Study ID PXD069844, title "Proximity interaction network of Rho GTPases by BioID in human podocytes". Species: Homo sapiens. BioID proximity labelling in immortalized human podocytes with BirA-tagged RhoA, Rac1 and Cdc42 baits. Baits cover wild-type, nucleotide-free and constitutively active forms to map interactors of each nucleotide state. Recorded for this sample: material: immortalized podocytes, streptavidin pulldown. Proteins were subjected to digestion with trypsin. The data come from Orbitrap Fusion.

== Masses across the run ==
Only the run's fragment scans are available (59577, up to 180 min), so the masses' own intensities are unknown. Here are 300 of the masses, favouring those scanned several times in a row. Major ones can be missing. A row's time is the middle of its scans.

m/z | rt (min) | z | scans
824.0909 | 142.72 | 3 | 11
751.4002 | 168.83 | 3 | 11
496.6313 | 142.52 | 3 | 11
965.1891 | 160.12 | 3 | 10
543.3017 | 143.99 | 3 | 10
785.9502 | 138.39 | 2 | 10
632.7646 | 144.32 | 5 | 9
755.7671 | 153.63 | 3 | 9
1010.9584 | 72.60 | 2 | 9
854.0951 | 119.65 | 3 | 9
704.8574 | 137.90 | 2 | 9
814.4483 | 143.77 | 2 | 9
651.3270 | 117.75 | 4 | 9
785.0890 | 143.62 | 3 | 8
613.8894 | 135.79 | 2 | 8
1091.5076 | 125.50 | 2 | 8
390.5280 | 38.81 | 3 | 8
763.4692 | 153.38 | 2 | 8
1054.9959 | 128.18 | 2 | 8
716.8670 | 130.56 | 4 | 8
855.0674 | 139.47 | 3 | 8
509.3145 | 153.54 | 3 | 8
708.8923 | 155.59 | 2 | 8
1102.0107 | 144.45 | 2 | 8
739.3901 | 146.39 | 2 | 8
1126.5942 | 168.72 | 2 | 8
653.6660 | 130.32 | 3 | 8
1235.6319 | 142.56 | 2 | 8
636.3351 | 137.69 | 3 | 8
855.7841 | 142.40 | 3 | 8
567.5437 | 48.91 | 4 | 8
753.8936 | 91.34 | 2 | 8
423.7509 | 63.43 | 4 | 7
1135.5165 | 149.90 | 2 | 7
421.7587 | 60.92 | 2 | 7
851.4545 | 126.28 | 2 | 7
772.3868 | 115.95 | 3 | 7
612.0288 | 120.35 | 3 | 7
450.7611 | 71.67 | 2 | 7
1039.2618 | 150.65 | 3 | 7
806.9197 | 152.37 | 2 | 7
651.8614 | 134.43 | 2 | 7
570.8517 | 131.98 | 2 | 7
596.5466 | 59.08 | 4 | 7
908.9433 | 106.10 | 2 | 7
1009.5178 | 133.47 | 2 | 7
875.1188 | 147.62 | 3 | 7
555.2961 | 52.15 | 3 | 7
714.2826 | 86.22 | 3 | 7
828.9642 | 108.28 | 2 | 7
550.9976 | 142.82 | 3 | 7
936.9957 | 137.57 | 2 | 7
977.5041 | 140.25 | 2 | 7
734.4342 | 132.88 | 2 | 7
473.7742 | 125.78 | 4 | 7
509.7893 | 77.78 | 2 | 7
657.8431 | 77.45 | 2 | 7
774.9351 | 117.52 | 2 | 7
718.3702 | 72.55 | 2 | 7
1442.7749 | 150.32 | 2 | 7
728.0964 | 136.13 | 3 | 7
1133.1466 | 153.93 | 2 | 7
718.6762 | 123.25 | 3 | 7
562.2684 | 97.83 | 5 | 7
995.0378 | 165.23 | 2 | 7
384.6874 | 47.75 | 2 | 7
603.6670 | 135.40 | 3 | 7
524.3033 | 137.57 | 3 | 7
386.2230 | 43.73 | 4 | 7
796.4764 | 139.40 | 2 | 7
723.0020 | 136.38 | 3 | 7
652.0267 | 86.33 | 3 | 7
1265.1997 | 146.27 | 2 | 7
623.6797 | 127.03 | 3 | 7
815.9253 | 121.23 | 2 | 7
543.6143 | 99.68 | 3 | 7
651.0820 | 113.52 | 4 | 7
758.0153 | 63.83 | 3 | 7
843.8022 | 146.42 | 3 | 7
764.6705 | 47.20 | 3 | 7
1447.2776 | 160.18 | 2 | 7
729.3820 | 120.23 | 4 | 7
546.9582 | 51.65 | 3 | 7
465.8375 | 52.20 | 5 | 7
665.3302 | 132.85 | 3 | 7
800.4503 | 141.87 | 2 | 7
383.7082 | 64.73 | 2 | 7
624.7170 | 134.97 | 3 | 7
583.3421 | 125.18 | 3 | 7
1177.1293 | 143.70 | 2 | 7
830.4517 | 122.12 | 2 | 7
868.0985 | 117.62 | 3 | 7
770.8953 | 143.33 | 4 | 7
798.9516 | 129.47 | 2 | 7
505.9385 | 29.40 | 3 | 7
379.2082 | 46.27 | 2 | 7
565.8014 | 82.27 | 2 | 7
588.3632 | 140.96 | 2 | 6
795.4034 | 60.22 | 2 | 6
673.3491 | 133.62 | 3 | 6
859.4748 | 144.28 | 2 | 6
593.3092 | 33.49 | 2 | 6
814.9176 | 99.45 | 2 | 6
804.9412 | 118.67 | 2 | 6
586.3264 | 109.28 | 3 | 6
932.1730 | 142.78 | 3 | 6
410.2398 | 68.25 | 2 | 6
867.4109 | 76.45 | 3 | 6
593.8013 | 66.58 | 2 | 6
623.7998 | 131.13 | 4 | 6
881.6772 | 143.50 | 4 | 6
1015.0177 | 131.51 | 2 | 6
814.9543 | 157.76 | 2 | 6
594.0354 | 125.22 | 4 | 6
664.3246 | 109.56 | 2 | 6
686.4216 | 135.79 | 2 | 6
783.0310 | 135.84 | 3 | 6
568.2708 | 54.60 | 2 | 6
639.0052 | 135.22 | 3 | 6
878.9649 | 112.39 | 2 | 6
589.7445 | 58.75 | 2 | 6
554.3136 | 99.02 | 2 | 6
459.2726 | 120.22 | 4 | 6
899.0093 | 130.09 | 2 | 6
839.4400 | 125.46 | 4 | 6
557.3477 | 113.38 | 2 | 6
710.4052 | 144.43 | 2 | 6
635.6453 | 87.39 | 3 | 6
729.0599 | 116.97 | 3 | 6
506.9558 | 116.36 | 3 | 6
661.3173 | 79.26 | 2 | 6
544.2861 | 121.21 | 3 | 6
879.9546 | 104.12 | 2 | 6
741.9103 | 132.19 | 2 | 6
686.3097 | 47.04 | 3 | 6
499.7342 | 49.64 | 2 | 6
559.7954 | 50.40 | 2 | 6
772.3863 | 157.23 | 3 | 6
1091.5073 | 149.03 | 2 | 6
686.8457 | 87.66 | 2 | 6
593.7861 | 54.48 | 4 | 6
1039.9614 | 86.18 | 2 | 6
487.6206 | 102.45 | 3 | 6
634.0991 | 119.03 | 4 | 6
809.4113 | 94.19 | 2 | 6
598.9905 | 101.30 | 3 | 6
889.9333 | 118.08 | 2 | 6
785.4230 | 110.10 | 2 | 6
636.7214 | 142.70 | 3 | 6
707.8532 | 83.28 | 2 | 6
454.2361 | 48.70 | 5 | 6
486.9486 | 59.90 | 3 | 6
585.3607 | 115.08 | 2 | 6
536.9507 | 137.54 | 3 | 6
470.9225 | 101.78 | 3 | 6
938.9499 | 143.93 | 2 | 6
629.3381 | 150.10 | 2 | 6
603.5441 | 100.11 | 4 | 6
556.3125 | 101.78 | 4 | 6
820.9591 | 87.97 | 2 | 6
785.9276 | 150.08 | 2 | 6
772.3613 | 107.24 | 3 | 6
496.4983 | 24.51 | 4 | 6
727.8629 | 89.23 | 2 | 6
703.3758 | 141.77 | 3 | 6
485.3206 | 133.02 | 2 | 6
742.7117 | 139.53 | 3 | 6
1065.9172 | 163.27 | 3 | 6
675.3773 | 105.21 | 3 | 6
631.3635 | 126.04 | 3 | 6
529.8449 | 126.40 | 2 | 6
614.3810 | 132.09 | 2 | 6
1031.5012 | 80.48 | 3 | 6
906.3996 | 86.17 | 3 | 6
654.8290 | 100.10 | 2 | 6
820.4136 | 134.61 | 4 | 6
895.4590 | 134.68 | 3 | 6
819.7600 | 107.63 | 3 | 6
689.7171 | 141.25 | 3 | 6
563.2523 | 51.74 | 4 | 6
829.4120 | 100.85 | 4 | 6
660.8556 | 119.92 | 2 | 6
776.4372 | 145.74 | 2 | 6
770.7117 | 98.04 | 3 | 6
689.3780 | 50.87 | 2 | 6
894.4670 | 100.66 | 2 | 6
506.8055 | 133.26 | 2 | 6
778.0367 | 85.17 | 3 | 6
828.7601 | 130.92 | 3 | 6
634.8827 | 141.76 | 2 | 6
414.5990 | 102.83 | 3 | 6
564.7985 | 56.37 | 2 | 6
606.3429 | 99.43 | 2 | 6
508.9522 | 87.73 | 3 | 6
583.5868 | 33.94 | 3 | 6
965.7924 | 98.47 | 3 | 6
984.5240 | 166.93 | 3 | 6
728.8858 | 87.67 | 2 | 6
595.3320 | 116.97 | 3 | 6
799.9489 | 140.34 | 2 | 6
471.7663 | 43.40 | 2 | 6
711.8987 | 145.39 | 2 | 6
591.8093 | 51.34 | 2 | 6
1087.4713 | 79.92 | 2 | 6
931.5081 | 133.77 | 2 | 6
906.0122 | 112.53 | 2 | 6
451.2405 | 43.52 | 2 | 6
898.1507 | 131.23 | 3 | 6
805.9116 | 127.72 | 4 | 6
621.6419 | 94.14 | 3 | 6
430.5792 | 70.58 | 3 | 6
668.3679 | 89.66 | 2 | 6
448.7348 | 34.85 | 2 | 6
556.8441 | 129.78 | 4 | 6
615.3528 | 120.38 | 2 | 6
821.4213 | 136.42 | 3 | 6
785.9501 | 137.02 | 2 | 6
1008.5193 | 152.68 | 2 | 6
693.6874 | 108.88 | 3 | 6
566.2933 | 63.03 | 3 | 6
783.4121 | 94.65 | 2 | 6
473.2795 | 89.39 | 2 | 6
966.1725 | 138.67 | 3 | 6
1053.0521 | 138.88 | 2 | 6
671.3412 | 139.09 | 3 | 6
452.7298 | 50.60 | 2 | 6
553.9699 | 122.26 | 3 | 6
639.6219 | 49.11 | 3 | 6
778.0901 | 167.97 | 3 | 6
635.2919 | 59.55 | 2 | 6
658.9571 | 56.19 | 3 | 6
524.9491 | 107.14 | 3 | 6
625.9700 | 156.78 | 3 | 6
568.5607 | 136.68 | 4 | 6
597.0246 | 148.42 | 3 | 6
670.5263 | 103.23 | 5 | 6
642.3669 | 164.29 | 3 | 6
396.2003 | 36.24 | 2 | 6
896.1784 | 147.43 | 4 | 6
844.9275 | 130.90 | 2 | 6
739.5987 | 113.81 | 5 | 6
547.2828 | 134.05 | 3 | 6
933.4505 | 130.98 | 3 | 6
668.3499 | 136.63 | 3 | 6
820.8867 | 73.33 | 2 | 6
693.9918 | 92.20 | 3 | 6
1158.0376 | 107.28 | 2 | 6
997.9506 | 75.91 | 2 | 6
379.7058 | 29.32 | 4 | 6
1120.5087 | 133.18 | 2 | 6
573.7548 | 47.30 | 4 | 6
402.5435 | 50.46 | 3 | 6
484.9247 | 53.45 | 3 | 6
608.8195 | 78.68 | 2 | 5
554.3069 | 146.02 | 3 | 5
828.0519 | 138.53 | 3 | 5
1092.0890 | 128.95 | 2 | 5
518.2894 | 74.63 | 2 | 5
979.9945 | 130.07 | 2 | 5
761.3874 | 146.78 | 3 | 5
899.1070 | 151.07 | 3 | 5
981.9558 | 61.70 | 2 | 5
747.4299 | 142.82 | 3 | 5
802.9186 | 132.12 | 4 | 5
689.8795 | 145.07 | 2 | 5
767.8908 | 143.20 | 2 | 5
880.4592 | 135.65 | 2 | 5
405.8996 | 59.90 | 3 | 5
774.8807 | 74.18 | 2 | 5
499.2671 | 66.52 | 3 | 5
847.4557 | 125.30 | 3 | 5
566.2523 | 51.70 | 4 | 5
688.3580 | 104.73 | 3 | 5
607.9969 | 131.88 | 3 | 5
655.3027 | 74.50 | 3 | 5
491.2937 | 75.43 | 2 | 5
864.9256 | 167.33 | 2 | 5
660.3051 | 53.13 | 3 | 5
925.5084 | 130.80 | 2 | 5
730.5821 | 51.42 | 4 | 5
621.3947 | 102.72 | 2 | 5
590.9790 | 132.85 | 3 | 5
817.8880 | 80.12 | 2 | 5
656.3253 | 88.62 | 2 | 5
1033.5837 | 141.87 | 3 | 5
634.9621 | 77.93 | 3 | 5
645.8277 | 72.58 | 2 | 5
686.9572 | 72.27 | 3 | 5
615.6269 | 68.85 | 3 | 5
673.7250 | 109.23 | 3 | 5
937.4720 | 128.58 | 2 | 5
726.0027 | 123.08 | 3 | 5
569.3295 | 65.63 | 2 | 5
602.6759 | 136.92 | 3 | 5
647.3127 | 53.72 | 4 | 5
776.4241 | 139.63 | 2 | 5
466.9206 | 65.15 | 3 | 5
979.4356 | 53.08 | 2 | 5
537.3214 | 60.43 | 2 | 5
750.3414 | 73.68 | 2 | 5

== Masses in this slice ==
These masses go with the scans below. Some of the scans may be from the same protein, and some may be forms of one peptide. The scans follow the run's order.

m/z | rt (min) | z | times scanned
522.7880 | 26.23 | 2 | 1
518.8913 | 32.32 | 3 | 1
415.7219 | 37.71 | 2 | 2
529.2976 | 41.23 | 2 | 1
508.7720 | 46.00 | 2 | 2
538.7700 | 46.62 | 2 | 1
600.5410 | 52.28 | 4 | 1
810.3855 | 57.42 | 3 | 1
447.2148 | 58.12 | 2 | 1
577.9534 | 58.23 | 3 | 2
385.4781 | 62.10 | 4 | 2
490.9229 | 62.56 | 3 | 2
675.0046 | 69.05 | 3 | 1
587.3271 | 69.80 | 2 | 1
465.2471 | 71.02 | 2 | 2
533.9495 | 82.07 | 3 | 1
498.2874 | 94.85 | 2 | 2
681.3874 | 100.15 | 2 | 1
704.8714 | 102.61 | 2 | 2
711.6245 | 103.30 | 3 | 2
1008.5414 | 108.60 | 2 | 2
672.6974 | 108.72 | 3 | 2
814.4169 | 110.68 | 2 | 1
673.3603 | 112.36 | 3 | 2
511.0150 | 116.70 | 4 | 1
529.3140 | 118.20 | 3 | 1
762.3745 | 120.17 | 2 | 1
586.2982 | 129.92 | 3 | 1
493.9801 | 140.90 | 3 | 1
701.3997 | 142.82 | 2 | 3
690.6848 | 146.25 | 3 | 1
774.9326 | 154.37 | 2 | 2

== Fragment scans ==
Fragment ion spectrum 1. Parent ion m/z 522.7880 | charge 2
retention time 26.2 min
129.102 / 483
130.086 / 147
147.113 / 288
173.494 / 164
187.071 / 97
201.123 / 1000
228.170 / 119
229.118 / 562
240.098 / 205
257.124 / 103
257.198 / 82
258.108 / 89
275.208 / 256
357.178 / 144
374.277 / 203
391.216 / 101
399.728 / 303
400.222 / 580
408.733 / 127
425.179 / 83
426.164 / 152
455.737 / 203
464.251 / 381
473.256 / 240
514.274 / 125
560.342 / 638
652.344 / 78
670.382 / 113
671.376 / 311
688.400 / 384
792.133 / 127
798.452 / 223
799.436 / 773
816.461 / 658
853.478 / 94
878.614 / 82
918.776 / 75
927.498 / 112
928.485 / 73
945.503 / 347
Identified fragments: 147.11 is y(1), 275.21 is y(2), 374.28 is y(3), 560.34 is y(5), 688.40 is y(6), 816.46 is y(7), 408.73 is y(7)^2, 945.50 is y(8), 473.26 is y(8)^2, 229.12 is b(2), 357.18 is b(3), 129.10 is y(1)-H2O, 130.09 is y(1)-NH3, 257.20 is y(2)-H2O, 670.38 is y(6)-H2O, 671.38 is y(6)-NH3, 798.45 is y(7)-H2O, 799.44 is y(7)-NH3, 399.73 is y(7)-H2O^2, 400.22 is y(7)-NH3^2, 927.50 is y(8)-H2O, 928.49 is y(8)-NH3, 464.25 is y(8)-H2O^2, 201.12 is a(2), 514.27 is parent-NH3^2, 187.07 is int. GE, 228.17 is int. VK, 240.10 is int. EQ-H2O, 257.12 is int. QQ, 258.11 is int. EQ
Call: VEQQGEVKK - very strong
Protein: Cell growth-regulating nucleolar protein (LYAR, Q9NX58)

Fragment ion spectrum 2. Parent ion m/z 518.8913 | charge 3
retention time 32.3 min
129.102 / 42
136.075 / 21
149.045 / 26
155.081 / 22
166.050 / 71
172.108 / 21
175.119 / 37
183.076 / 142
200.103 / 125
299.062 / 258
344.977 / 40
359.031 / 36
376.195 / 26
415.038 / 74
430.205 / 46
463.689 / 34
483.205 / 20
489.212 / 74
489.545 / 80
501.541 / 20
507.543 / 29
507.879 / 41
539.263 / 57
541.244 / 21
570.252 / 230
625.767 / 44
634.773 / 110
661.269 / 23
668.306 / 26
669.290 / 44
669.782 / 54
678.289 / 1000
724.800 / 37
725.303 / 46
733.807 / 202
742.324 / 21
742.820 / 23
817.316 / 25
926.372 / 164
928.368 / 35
Identified fragments: 175.12 is y(1), 376.20 is y(3), 539.26 is y(4), 668.31 is y(5), 926.37 is y(7), 463.69 is y(7)^2, 570.25 is y(9)^2, 634.77 is y(10)^2, 678.29 is y(11)^2, 742.32 is y(12)^2, 200.10 is b(2), 625.77 is y(10)-H2O^2, 669.29 is y(11)-H2O^2, 669.78 is y(11)-NH3^2, 733.81 is y(12)-NH3^2, 183.08 is b(2)-NH3, 172.11 is a(2), 430.21 is int. SEGR, 136.08 is imm. Y, 742.82 is y(12)^2 iso1
Call: AQSEGRPC(+58.01)EYNSR - very strong
Protein: CCN family member 1 (CCN1, O00622)

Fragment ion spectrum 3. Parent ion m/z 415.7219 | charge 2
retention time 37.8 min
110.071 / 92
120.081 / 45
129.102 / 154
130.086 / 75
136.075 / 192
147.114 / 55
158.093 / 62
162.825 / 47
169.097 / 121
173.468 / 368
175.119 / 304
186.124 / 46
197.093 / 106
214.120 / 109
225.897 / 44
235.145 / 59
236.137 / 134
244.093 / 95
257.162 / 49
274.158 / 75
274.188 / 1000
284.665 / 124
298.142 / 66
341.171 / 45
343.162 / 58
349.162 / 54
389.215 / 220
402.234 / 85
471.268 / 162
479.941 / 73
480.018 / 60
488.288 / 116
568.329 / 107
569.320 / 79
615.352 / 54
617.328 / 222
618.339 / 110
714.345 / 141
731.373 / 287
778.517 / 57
Identified fragments: 175.12 is y(1), 274.19 is y(2), 389.22 is y(3), 488.29 is y(4), 617.33 is y(5), 731.37 is y(6), 214.12 is b(2), 343.16 is b(3), 158.09 is y(1)-NH3, 257.16 is y(2)-NH3, 714.35 is y(6)-NH3, 197.09 is b(2)-NH3, 186.12 is a(2), 244.09 is int. NE
Call: VNEVDVR - very strong
Protein: Disks large homolog 1 (DLG1, Q12959) (or a close relative)

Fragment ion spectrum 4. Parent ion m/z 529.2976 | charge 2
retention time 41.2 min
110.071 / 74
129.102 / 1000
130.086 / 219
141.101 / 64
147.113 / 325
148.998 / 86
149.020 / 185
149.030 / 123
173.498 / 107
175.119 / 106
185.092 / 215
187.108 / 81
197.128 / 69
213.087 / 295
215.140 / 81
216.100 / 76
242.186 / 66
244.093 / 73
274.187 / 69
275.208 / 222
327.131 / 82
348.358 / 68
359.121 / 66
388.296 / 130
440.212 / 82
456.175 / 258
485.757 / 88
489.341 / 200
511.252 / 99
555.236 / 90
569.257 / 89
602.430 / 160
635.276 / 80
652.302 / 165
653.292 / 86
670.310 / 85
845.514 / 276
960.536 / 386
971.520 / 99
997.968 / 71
Identified fragments: 147.11 is y(1), 275.21 is y(2), 388.30 is y(3), 489.34 is y(4), 602.43 is y(5), 845.51 is y(7), 960.54 is y(8), 213.09 is b(2), 327.13 is b(3), 456.18 is b(4), 569.26 is b(5), 670.31 is b(6), 129.10 is y(1)-H2O, 130.09 is y(1)-NH3, 652.30 is b(6)-H2O, 185.09 is a(2), 197.13 is int. IT-H2O, 215.14 is int. IT, 216.10 is int. NE-CO, 242.19 is int. IK, 244.09 is int. NE, 359.12 is int. DNE
Call: PDNEITIKK - very strong
Protein: Cell growth-regulating nucleolar protein (LYAR, Q9NX58)

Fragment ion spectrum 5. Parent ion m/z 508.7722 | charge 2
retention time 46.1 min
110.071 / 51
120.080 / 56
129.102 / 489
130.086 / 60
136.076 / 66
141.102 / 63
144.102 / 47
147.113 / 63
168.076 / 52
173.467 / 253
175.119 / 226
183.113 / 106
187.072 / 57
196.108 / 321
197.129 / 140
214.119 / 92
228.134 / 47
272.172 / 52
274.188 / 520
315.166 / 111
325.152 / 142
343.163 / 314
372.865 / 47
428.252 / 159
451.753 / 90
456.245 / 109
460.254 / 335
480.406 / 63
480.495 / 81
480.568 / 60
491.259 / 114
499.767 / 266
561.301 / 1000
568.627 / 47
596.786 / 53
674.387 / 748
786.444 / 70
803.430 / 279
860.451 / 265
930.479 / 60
Identified fragments: 175.12 is y(1), 561.30 is y(4), 674.39 is y(5), 228.13 is b(2), 343.16 is b(3), 456.25 is b(4), 325.15 is b(3)-H2O, 315.17 is a(3), 428.25 is a(4), 499.77 is parent-H2O^2
Call: INDLEKER - strong
Protein: Protein fantom (RPGRIP1L, Q68CZ1)

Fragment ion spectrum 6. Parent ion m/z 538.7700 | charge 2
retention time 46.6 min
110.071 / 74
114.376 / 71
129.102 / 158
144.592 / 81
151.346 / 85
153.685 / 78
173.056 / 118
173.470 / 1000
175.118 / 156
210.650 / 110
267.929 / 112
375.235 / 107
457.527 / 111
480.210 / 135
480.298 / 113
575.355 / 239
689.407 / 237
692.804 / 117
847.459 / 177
Identified fragments: 175.12 is y(1), 375.24 is y(3), 575.36 is y(5), 689.41 is y(6), 847.46 is y(8), 173.06 is b(2)
Call: DGGGTNSITVR - very strong
Protein: Multidrug resistance-associated protein 1 (ABCC1, P33527)

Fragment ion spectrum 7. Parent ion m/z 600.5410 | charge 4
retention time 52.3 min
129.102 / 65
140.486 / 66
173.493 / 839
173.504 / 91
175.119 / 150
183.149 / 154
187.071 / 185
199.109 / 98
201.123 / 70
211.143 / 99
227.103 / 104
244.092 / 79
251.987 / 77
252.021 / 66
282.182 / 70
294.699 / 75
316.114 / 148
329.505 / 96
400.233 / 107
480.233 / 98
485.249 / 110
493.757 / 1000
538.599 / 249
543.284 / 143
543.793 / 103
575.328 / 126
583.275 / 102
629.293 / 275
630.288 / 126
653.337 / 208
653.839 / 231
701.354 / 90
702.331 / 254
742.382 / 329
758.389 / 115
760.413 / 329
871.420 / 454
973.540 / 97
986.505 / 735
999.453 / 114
Identified fragments: 175.12 is y(1), 575.33 is y(6), 760.41 is y(8), 986.51 is y(10), 493.76 is y(10)^2, 329.51 is y(10)^3, 543.28 is y(11)^2, 629.29 is b(6), 742.38 is b(7), 871.42 is b(8), 485.25 is y(10)-NH3^2, 187.07 is int. AD, 199.11 is int. PE-CO, 227.10 is int. PE, 244.09 is int. GGE, 316.11 is int. EAD
Call: KGQEADLEAGGEEVPEANGSAGKR - strong
Protein: Cell growth-regulating nucleolar protein (LYAR, Q9NX58)

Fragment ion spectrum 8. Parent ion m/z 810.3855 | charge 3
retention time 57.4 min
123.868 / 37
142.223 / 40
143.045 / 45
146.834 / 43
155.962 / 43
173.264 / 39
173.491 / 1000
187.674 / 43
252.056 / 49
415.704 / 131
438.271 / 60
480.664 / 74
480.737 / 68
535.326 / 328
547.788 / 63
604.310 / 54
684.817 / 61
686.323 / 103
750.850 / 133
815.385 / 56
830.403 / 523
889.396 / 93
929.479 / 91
Identified fragments: 604.31 is y(7), 830.40 is y(9), 415.70 is y(9)^2, 929.48 is y(10), 815.39 is b(7), 686.32 is b(13)^2, 750.85 is b(14)^2
Call: K(+58.01)KGQEADLEAGGEEVPEANGSAGK - very weak; or KK(+58.01)GQEADLEAGGEEVPEANGSAGK - very weak
The site of the modification is ambiguous.
Protein: Cell growth-regulating nucleolar protein (LYAR, Q9NX58), if the peptide is right

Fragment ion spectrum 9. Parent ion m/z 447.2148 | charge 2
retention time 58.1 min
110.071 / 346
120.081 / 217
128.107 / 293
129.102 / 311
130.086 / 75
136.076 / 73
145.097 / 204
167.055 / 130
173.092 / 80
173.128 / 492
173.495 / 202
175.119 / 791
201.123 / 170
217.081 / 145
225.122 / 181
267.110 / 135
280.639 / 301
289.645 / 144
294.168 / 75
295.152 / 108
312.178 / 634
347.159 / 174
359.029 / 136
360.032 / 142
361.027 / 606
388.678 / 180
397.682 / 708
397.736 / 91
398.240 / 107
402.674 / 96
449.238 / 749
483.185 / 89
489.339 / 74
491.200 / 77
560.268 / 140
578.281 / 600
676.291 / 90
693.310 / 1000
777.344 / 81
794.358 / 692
Identified fragments: 175.12 is y(1), 312.18 is y(2), 449.24 is y(3), 578.28 is y(4), 289.65 is y(4)^2, 693.31 is y(5), 347.16 is y(5)^2, 794.36 is y(6), 397.68 is y(6)^2, 201.12 is b(2), 294.17 is y(2)-H2O, 295.15 is y(2)-NH3, 560.27 is y(4)-H2O, 280.64 is y(4)-H2O^2, 388.68 is y(6)-H2O^2, 173.13 is a(2), 217.08 is int. TD, 267.11 is int. EH, 483.19 is int. TDEH, 110.07 is imm. H
Call: VTDEHHR - very strong
Protein: Cell growth-regulating nucleolar protein (LYAR, Q9NX58)

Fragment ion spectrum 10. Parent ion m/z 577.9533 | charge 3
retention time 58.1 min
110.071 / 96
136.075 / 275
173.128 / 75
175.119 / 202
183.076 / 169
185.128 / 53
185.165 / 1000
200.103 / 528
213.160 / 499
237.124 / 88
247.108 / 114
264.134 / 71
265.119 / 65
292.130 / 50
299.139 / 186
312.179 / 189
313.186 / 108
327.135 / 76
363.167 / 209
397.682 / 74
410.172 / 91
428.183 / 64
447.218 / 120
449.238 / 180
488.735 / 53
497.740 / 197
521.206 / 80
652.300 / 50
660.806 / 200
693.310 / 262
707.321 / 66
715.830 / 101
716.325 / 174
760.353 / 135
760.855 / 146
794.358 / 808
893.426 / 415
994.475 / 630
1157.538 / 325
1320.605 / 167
Against scan 9, this peptide measures about 838.42 Da heavier. Recurring here: that scan's y(1), y(2), y(3), y(5), y(6) and y(6)^2.
Identified fragments: 175.12 is y(1), 312.18 is y(2), 449.24 is y(3), 693.31 is y(5), 794.36 is y(6), 397.68 is y(6)^2, 893.43 is y(7), 447.22 is y(7)^2, 994.48 is y(8), 497.74 is y(8)^2, 1157.54 is y(9), 1320.61 is y(10), 660.81 is y(10)^2, 760.35 is y(12)^2, 213.16 is b(2), 488.74 is y(8)-H2O^2, 715.83 is y(11)-H2O^2, 716.33 is y(11)-NH3^2, 185.17 is a(2), 185.13 is int. LA, 200.10 is int. AQ, 237.12 is int. YT-CO, 247.11 is int. YT-H2O, 264.13 is int. QY-CO, 265.12 is int. YT, 292.13 is int. QY, 299.14 is int. YY-CO, 313.19 is int. LAQ, 327.14 is int. YY, 363.17 is int. AQY, 410.17 is int. YYT-H2O, 428.18 is int. YYT, 110.07 is imm. H, 136.08 is imm. Y, 760.86 is y(12)^2 iso1
Call: VLAQYYTVTDEHHR - very strong
Protein: Cell growth-regulating nucleolar protein (LYAR, Q9NX58)

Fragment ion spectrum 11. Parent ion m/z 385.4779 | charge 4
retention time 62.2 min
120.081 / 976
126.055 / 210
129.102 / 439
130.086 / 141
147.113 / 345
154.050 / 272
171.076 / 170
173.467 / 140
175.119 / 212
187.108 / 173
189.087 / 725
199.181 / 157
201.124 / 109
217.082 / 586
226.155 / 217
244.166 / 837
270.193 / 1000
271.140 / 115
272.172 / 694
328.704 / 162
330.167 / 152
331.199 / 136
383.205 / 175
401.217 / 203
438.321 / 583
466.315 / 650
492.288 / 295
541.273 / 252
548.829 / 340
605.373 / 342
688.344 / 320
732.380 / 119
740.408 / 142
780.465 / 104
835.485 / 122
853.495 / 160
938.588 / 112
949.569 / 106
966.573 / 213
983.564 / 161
Identified fragments: 147.11 is y(1), 244.17 is y(2), 331.20 is y(3), 983.56 is y(8), 492.29 is y(8)^2, 548.83 is y(9)^2, 605.37 is y(10)^2, 201.12 is b(2), 330.17 is b(3), 129.10 is y(1)-H2O, 130.09 is y(1)-NH3, 226.16 is y(2)-H2O
Call: ISELIK(+58.01)RPNVSPK - moderate
Protein: Cell growth-regulating nucleolar protein (LYAR, Q9NX58), if the peptide is right

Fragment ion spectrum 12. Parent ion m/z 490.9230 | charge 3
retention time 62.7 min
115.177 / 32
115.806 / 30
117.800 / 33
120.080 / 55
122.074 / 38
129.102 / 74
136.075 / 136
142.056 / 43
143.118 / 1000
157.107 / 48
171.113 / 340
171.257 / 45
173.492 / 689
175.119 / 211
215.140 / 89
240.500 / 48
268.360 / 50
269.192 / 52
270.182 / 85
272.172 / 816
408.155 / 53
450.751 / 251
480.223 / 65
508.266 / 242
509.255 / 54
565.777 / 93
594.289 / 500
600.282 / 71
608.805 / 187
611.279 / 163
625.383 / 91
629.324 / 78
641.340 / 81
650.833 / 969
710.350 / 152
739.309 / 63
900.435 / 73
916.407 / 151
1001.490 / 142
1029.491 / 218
Identified fragments: 175.12 is y(1), 272.17 is y(2), 450.75 is y(7)^2, 508.27 is y(8)^2, 565.78 is y(9)^2, 594.29 is y(10)^2, 650.83 is y(11)^2, 171.11 is b(2), 157.11 is y(1)-H2O, 641.34 is y(5)-NH3, 143.12 is a(2), 215.14 is int. IT, 270.18 is int. VLG
Call: AVLGDDEITREPR - very strong
Protein: Disks large homolog 1 (DLG1, Q12959)

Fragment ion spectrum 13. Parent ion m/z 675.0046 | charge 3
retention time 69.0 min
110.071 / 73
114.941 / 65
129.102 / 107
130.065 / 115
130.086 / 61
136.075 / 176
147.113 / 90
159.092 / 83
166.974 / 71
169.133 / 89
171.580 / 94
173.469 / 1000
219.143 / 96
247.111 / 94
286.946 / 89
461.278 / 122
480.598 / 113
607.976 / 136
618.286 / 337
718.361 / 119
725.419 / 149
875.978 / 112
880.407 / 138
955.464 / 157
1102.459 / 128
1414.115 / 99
Identified fragments: 147.11 is y(1), 725.42 is y(6), 461.28 is y(8)^2, 955.46 is y(16)^2, 1102.46 is b(9), 129.10 is y(1)-H2O, 130.09 is y(1)-NH3, 247.11 is a(2), 136.08 is imm. Y
Call: IC(+58.01)EVRPC(+58.01)GQPVYSSLKK - strong
Protein: CCN family member 1 (CCN1, O00622)

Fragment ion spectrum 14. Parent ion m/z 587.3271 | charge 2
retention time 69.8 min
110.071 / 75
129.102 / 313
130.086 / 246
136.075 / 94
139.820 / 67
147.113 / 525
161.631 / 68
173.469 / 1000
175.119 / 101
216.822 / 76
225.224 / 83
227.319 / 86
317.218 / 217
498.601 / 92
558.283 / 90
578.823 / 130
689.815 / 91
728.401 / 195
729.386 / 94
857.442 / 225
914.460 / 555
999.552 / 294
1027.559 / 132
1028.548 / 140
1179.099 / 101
Identified fragments: 147.11 is y(1), 317.22 is y(3), 728.40 is b(6), 857.44 is b(7), 914.46 is b(8), 1027.56 is b(9), 129.10 is y(1)-H2O, 130.09 is y(1)-NH3, 999.55 is y(9)-H2O, 578.82 is parent-NH3^2
Call: RDELTLEGIK - moderate

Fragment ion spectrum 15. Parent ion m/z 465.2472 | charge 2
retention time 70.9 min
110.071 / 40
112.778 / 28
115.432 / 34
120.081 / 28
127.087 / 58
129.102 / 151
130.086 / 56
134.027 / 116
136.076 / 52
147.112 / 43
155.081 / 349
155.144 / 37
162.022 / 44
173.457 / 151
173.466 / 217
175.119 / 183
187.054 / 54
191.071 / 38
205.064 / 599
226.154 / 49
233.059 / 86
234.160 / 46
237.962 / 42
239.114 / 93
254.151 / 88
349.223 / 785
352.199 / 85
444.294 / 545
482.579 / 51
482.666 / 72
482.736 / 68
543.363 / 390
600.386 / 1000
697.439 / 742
Identified fragments: 175.12 is y(1), 444.29 is y(4), 543.36 is y(5), 600.39 is y(6), 697.44 is y(7), 349.22 is y(7)^2, 233.06 is b(2), 134.03 is a(1), 205.06 is a(2), 127.09 is int. PG-CO, 155.08 is int. PG, 254.15 is int. PGV
Call: C(+58.01)APGVGLVR - very strong
Protein: CCN family member 1 (CCN1, O00622)

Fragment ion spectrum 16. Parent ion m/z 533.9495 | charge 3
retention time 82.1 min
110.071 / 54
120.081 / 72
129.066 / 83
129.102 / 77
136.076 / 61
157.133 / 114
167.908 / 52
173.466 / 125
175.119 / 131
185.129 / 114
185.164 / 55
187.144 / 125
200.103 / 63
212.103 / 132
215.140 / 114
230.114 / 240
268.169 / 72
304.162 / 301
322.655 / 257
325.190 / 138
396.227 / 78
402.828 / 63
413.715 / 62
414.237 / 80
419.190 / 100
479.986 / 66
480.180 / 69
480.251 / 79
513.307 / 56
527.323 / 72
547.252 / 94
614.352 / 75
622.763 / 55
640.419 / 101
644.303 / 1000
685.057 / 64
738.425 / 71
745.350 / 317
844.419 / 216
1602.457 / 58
Identified fragments: 175.12 is y(1), 304.16 is y(2), 419.19 is y(3), 547.25 is y(4), 644.30 is y(5), 322.66 is y(5)^2, 745.35 is y(6), 844.42 is y(7), 129.07 is b(2), 230.11 is b(3), 414.24 is b(5), 527.32 is b(6), 212.10 is b(3)-H2O, 325.19 is b(4)-H2O, 396.23 is b(5)-H2O, 738.43 is b(8)-H2O, 157.13 is int. LA-CO, 185.13 is int. LA, 187.14 is int. TL-CO, 215.14 is int. TL
Call: GATLALTQVTPQDER - very strong
Protein: Cell surface glycoprotein MUC18 (MCAM, P43121)

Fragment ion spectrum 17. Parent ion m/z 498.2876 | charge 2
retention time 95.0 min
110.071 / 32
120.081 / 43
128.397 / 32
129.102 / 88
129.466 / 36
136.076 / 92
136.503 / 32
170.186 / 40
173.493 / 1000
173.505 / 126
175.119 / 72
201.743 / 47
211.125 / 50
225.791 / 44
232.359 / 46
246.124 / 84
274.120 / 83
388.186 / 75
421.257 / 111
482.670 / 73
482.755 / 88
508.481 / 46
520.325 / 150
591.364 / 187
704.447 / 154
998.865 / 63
Identified fragments: 175.12 is y(1), 421.26 is y(3), 520.33 is y(4), 591.36 is y(5), 704.45 is y(6), 274.12 is b(2)-H2O, 388.19 is b(3)-NH3, 120.08 is imm. F, 136.08 is imm. Y
Call: QYLAVVFR - very strong
Protein: WD repeat-containing protein 11 (WDR11, Q9BZH6)

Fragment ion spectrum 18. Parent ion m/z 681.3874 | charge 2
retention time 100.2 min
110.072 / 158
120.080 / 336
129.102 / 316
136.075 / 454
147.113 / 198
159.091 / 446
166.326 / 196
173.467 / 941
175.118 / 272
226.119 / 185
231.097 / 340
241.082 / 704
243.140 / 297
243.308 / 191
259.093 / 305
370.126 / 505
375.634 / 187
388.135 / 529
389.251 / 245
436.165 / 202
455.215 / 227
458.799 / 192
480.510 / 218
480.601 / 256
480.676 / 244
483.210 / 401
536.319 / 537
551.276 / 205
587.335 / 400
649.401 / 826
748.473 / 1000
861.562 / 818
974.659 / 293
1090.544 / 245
Identified fragments: 147.11 is y(1), 389.25 is y(3), 536.32 is y(4), 649.40 is y(5), 748.47 is y(6), 861.56 is y(7), 259.09 is b(2), 388.14 is b(3), 129.10 is y(1)-H2O, 241.08 is b(2)-H2O, 370.13 is b(3)-H2O, 483.21 is b(4)-H2O, 231.10 is a(2), 120.08 is imm. F
Call: EEELLVIFNKK - very strong
Protein: Cell growth-regulating nucleolar protein (LYAR, Q9NX58)

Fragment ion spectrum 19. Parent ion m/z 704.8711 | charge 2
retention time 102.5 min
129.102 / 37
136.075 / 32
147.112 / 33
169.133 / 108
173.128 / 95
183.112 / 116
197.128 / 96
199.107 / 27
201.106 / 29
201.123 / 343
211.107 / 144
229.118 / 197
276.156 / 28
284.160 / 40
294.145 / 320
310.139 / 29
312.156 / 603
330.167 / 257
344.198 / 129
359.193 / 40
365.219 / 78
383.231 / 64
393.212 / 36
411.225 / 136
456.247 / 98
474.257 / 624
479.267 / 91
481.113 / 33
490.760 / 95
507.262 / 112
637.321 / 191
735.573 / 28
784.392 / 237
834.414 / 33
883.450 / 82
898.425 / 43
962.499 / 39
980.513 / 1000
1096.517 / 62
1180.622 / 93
Identified fragments: 147.11 is y(1), 276.16 is y(2), 474.26 is y(4), 637.32 is y(5), 784.39 is y(6), 883.45 is y(7), 980.51 is y(8), 490.76 is y(8)^2, 1180.62 is y(10), 229.12 is b(2), 330.17 is b(3), 129.10 is y(1)-H2O, 359.19 is y(3)-H2O, 456.25 is y(4)-H2O, 962.50 is y(8)-H2O, 211.11 is b(2)-H2O, 312.16 is b(3)-H2O, 411.23 is b(4)-H2O, 201.12 is a(2), 169.13 is int. VP-CO, 197.13 is int. VP, 199.11 is int. PT, 344.20 is int. PVF, 507.26 is int. PVFY, 136.08 is imm. Y
Call: EVTVPVFYPTEK - very strong
Protein: Cell surface glycoprotein MUC18 (MCAM, P43121)

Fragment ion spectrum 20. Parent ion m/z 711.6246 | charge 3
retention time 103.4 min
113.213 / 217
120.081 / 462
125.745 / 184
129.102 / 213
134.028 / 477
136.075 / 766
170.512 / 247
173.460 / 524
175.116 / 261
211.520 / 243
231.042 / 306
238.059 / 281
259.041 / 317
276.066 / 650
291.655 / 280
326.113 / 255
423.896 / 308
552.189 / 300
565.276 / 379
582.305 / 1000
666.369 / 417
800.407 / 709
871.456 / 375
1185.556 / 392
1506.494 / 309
Identified fragments: 175.12 is y(1), 582.31 is y(4), 291.66 is y(4)^2, 800.41 is y(6), 871.46 is y(7), 1185.56 is y(10), 276.07 is b(2), 565.28 is y(4)-NH3, 259.04 is b(2)-NH3, 134.03 is a(1), 120.08 is imm. F, 136.08 is imm. Y
Call: C(+58.01)NYNC(+58.01)PHANEAAFPFYR - strong
Protein: CCN family member 1 (CCN1, O00622)

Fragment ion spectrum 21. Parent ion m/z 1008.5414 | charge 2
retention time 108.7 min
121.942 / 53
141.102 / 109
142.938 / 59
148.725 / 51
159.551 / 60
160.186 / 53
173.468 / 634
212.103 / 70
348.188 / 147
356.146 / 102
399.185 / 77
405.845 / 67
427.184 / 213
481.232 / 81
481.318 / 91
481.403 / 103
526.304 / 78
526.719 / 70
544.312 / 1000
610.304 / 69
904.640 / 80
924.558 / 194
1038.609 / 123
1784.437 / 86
Identified fragments: 348.19 is y(3), 544.31 is y(5), 924.56 is y(9), 1038.61 is y(10), 427.18 is b(4), 526.30 is y(5)-H2O, 141.10 is a(2), 212.10 is int. PN, 356.15 is int. PEE
Call: APEEPNIQVNPLGIPVNSK - strong
Protein: Cell surface glycoprotein MUC18 (MCAM, P43121)

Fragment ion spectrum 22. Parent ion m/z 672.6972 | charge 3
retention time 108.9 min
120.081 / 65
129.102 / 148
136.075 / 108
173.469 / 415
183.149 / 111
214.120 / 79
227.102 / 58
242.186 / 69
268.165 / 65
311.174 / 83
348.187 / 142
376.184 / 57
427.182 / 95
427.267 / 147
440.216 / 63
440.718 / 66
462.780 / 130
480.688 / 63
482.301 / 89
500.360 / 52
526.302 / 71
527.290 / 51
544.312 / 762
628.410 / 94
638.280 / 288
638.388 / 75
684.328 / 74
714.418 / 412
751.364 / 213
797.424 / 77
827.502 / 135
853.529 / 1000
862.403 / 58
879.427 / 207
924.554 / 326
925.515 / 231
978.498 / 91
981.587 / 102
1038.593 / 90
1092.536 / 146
Same neutral mass as scan 21, at another charge and at about the same time. Recurring here: scan 21's b(4), y(3), y(5), y(9) and y(10).
Identified fragments: 348.19 is y(3), 544.31 is y(5), 714.42 is y(7), 827.50 is y(8), 924.55 is y(9), 462.78 is y(9)^2, 1038.59 is y(10), 427.18 is b(4), 638.28 is b(6), 751.36 is b(7), 879.43 is b(8), 978.50 is b(9), 1092.54 is b(10), 129.10 is y(1)-H2O, 526.30 is y(5)-H2O, 527.29 is y(5)-NH3, 862.40 is b(8)-NH3, 214.12 is int. VN, 227.10 is int. PE, 268.17 is int. PLG, 311.17 is int. VNP
Call: APEEPNIQVNPLGIPVNSK - very strong
Protein: Cell surface glycoprotein MUC18 (MCAM, P43121)

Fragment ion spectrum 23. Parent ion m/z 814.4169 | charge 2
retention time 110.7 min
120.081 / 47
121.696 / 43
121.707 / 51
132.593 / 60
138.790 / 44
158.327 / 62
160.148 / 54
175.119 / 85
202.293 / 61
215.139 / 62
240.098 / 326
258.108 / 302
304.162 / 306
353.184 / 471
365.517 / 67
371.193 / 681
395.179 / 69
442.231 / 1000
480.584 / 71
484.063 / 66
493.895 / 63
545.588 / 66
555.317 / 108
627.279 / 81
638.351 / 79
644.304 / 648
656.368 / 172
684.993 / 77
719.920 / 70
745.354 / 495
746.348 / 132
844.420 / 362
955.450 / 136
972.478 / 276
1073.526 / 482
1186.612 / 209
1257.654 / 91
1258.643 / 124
Compared with scan 16, the neutral mass is about 27.99 Da heavier. The peaks in common include that scan's y(1), y(2), y(5), y(6) and y(7). Shifted by that mass: scan 16's b(3) to 258.11, b(5) to 442.23, b(6) to 555.32.
Identified fragments: 175.12 is y(1), 304.16 is y(2), 644.30 is y(5), 745.35 is y(6), 844.42 is y(7), 972.48 is y(8), 1073.53 is y(9), 1186.61 is y(10), 1257.65 is y(11), 258.11 is b(3), 371.19 is b(4), 442.23 is b(5), 555.32 is b(6), 656.37 is b(7), 627.28 is y(5)-NH3, 955.45 is y(8)-NH3, 240.10 is b(3)-H2O, 353.18 is b(4)-H2O, 638.35 is b(7)-H2O, 215.14 is int. TL
Call: (+27.99)-GATLALTQVTPQDER - strong
Protein: Cell surface glycoprotein MUC18 (MCAM, P43121)

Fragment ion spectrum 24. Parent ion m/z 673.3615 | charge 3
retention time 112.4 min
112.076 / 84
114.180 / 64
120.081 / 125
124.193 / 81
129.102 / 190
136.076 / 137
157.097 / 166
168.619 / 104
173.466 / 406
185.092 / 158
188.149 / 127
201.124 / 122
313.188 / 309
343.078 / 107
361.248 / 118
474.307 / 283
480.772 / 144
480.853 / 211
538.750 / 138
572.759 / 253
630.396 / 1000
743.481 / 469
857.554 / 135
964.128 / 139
Identified fragments: 474.31 is y(4), 630.40 is y(6), 743.48 is y(7), 185.09 is b(2), 572.76 is b(10)-H2O^2, 157.10 is a(2), 120.08 is imm. F, 136.08 is imm. Y
Call: SPVYSHFNETLLGVSVIR - weak
Protein: Multidrug resistance-associated protein 1 (ABCC1, P33527), if the peptide is right

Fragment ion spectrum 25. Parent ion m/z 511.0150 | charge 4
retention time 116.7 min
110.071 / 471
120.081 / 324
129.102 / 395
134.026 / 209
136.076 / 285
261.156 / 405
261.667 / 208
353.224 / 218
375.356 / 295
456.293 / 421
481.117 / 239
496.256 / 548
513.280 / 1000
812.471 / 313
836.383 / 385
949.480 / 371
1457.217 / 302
Identified fragments: 261.16 is y(2), 836.38 is y(7), 949.48 is y(8), 513.28 is b(4), 129.10 is y(1)-H2O, 496.26 is b(4)-NH3, 110.07 is imm. H
Call: QRLDIDLTHLIDSC(+58.01)VNK - strong
Protein: Protein diaphanous homolog 2 (DIAPH2, O60879)

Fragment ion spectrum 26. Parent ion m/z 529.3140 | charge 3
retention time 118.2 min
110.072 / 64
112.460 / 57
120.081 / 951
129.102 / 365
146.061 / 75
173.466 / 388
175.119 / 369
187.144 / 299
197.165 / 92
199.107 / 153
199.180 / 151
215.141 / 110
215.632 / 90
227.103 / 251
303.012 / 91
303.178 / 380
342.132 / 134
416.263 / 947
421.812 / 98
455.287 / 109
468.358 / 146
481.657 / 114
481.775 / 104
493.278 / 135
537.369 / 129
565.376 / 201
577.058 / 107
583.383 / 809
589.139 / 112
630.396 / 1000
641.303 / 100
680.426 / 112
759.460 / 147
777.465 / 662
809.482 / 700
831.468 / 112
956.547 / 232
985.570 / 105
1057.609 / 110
Identified fragments: 175.12 is y(1), 303.18 is y(2), 416.26 is y(3), 630.40 is y(5), 777.47 is y(6), 468.36 is b(4), 583.38 is b(5), 809.48 is b(7), 956.55 is b(8), 759.46 is y(6)-H2O, 493.28 is y(8)-H2O^2, 565.38 is b(5)-H2O, 187.14 is int. TL-CO, 199.11 is int. PE-CO, 215.14 is int. TL, 227.10 is int. PE, 342.13 is int. DPE, 455.29 is int. LLLD, 120.08 is imm. F
Call: KLLLDPEFTLLQR - very strong
Protein: WD repeat-containing protein 11 (WDR11, Q9BZH6)

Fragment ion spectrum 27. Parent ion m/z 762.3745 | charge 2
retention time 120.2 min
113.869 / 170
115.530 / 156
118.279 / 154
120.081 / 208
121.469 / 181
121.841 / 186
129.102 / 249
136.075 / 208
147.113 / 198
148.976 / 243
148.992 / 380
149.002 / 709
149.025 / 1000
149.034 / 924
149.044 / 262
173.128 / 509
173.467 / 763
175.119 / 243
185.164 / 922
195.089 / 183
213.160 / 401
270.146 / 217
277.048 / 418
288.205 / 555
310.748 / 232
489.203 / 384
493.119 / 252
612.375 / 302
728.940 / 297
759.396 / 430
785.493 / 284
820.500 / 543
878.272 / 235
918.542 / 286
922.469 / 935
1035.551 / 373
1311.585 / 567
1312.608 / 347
Identified fragments: 175.12 is y(1), 288.21 is y(2), 759.40 is y(6), 922.47 is y(7), 1035.55 is y(8), 1311.59 is y(10), 213.16 is b(2), 489.20 is b(4), 185.16 is a(2), 136.08 is imm. Y
Call: VIC(+58.01)DIYENLDLR - very strong
Protein: a variant or close relative of Actin-binding LIM protein 3 (ABLIM3, O94929)

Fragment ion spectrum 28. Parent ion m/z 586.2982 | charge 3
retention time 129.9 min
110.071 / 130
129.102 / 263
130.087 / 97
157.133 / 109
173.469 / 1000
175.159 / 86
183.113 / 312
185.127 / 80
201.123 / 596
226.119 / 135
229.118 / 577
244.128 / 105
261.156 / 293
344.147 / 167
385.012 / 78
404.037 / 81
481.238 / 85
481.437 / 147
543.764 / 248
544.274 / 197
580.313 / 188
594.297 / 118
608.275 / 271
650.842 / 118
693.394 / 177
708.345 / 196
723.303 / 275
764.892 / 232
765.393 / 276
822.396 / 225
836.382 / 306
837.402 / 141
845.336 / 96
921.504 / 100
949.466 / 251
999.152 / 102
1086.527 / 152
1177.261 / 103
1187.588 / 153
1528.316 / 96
Relative to scan 25, this peptide measures about 284.16 Da lighter. Shared peaks include scan 25's y(2), y(7) and y(8). Shifted by that mass: scan 25's b(4) to 229.12 (b(2) here).
Identified fragments: 261.16 is y(2), 608.28 is y(5), 723.30 is y(6), 836.38 is y(7), 949.47 is y(8), 1086.53 is y(9), 543.76 is y(9)^2, 1187.59 is y(10), 594.30 is y(10)^2, 650.84 is y(11)^2, 708.35 is y(12)^2, 764.89 is y(13)^2, 822.40 is y(14)^2, 229.12 is b(2), 921.50 is b(8), 129.10 is y(1)-H2O, 130.09 is y(1)-NH3, 244.13 is y(2)-NH3, 201.12 is a(2), 344.15 is int. DID, 110.07 is imm. H, 765.39 is y(13)^2 iso1
Call: LDIDLTHLIDSC(+58.01)VNK - very strong
Protein: Protein diaphanous homolog 2 (DIAPH2, O60879)

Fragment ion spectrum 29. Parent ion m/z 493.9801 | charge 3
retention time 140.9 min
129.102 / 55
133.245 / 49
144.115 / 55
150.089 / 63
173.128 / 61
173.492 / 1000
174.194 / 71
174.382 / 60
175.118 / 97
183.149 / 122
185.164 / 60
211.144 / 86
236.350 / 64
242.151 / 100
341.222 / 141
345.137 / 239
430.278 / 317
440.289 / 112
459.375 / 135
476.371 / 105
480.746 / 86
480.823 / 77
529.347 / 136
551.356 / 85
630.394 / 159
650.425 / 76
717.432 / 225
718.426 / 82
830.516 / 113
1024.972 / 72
Identified fragments: 175.12 is y(1), 430.28 is y(4), 529.35 is y(5), 630.39 is y(6), 717.43 is y(7), 830.52 is y(8), 341.22 is b(4), 440.29 is b(5), 650.43 is b(7), 129.10 is a(2), 242.15 is int. GLA
Call: VGLAVPILSTVAALR - very strong
Protein: Ubiquitin carboxyl-terminal hydrolase 43 (USP43, Q70EL4)

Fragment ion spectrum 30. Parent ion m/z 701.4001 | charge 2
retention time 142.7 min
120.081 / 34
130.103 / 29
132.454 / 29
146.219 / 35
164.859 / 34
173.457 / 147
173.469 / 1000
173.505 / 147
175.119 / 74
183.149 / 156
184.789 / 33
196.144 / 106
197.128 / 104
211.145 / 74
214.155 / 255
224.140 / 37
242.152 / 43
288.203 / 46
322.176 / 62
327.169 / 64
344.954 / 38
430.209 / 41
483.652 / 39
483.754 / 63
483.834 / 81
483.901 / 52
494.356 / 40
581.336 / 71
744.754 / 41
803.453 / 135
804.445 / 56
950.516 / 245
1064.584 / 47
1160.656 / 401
Identified fragments: 175.12 is y(1), 288.20 is y(2), 803.45 is y(6), 950.52 is y(7), 1160.66 is y(9), 242.15 is b(2), 224.14 is b(2)-H2O, 322.18 is b(3)-NH3, 581.34 is b(5)-H2O, 214.16 is a(2), 120.08 is imm. F
Call: QLPIFC(+58.01)QLILR - very strong
Protein: Inverted formin-2 (INF2, Q27J81)

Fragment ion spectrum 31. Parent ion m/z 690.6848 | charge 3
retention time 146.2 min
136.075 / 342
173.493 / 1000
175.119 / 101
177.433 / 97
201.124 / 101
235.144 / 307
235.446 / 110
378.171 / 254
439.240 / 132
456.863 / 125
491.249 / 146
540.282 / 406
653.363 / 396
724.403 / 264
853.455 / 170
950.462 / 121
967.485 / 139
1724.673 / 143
Identified fragments: 175.12 is y(1), 540.28 is y(4), 653.36 is y(5), 724.40 is y(6), 853.46 is y(7), 967.49 is y(8), 378.17 is b(3), 491.25 is b(4), 950.46 is y(8)-NH3, 235.14 is a(2), 136.08 is imm. Y
Call: YVDLIEEQLNEALTTYR - very strong
Protein: Rapamycin-insensitive companion of mTOR (RICTOR, Q6R327)

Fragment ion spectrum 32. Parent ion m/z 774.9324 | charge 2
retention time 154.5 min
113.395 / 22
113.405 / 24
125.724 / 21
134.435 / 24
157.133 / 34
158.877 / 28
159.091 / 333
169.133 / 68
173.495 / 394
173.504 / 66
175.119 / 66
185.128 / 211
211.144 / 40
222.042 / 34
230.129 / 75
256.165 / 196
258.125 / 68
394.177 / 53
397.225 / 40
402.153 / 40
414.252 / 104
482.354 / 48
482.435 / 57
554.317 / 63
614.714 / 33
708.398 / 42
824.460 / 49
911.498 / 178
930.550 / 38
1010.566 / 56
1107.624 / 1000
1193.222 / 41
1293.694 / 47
Identified fragments: 175.12 is y(1), 824.46 is y(6), 911.50 is y(7), 1010.57 is y(8), 1107.62 is y(9), 554.32 is y(9)^2, 1293.69 is y(10), 185.13 is b(2), 256.17 is b(3), 157.13 is a(2), 230.13 is int. AW-CO, 258.13 is int. AW, 159.09 is imm. W
Call: IAAWPVSEFFLIR - very strong
Protein: Dolichyldiphosphatase 1 (DOLPP1, Q86YN1)

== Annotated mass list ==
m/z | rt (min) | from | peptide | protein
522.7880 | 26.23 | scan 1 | VEQQGEVKK | LYAR
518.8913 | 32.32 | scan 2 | AQSEGRPC(+58.01)EYNSR | CCN1
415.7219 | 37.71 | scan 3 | VNEVDVR | DLG1 (or a close relative)
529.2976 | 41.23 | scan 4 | PDNEITIKK | LYAR
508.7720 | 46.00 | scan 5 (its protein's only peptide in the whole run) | INDLEKER | RPGRIP1L (rests on one peptide)
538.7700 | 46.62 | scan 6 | DGGGTNSITVR | ABCC1
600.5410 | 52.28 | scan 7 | KGQEADLEAGGEEVPEANGSAGKR | LYAR
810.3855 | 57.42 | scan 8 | K(+58.01)KGQEADLEAGGEEVPEANGSAGK (only a guess) | LYAR, if the peptide is right
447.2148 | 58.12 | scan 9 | VTDEHHR | LYAR
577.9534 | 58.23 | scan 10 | VLAQYYTVTDEHHR | LYAR
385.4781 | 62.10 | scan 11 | ISELIK(+58.01)RPNVSPK (uncertain) | LYAR, if the peptide is right
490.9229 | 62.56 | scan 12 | AVLGDDEITREPR | DLG1
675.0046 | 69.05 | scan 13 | IC(+58.01)EVRPC(+58.01)GQPVYSSLKK | CCN1
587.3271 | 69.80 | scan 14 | RDELTLEGIK (uncertain) | -
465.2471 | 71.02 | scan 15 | C(+58.01)APGVGLVR | CCN1
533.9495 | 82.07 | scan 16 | GATLALTQVTPQDER | MCAM
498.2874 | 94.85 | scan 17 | QYLAVVFR | WDR11
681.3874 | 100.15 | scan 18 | EEELLVIFNKK | LYAR
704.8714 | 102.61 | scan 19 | EVTVPVFYPTEK | MCAM
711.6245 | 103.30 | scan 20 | C(+58.01)NYNC(+58.01)PHANEAAFPFYR | CCN1
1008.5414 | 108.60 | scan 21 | APEEPNIQVNPLGIPVNSK | MCAM
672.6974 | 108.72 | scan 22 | APEEPNIQVNPLGIPVNSK | MCAM
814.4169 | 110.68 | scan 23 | (+27.99)-GATLALTQVTPQDER | MCAM
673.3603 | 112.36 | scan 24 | SPVYSHFNETLLGVSVIR (uncertain) | ABCC1, if the peptide is right
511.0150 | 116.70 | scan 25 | QRLDIDLTHLIDSC(+58.01)VNK | DIAPH2
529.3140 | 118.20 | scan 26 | KLLLDPEFTLLQR | WDR11
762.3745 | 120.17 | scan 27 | VIC(+58.01)DIYENLDLR | a variant or close relative of ABLIM3
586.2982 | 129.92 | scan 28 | LDIDLTHLIDSC(+58.01)VNK | DIAPH2
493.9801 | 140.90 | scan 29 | VGLAVPILSTVAALR | USP43
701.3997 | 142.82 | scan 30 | QLPIFC(+58.01)QLILR | INF2
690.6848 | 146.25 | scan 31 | YVDLIEEQLNEALTTYR | RICTOR
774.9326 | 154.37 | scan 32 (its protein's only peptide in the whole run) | IAAWPVSEFFLIR | DOLPP1 (rests on one peptide)

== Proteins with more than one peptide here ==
- Scans 1, 4, 7, 9, 10 and 18: 6 peptides of Cell growth-regulating nucleolar protein (LYAR, Q9NX58). These scans cover residues 178-186, 225-248, 323-331, 336-349 and 351-361 of its 379 residues. Scans 8 and 11 may belong here too.
- Scans 2, 13, 15 and 20: 4 peptides of CCN family member 1 (CCN1, O00622). These scans cover residues 39-47, 93-105, 266-282 and 355-371 of its 381 residues.
- Scans 3 and 12: 2 peptides of Disks large homolog 1 (DLG1, Q12959). These scans cover residues 279-285 and 453-465 of its 904 residues. 1 of the peptides could also come from a close relative.
- Scans 16, 19, 21, 22 and 23: 3 peptides of Cell surface glycoprotein MUC18 (MCAM, P43121). These scans cover residues 98-112, 135-153 and 240-251 of its 646 residues.
- Scans 17 and 26: 2 peptides of WD repeat-containing protein 11 (WDR11, Q9BZH6). These scans cover residues 581-588 and 900-912 of its 1224 residues.
- Scans 25 and 28: 2 peptides of Protein diaphanous homolog 2 (DIAPH2, O60879). These scans cover residues 471-487 of its 1101 residues.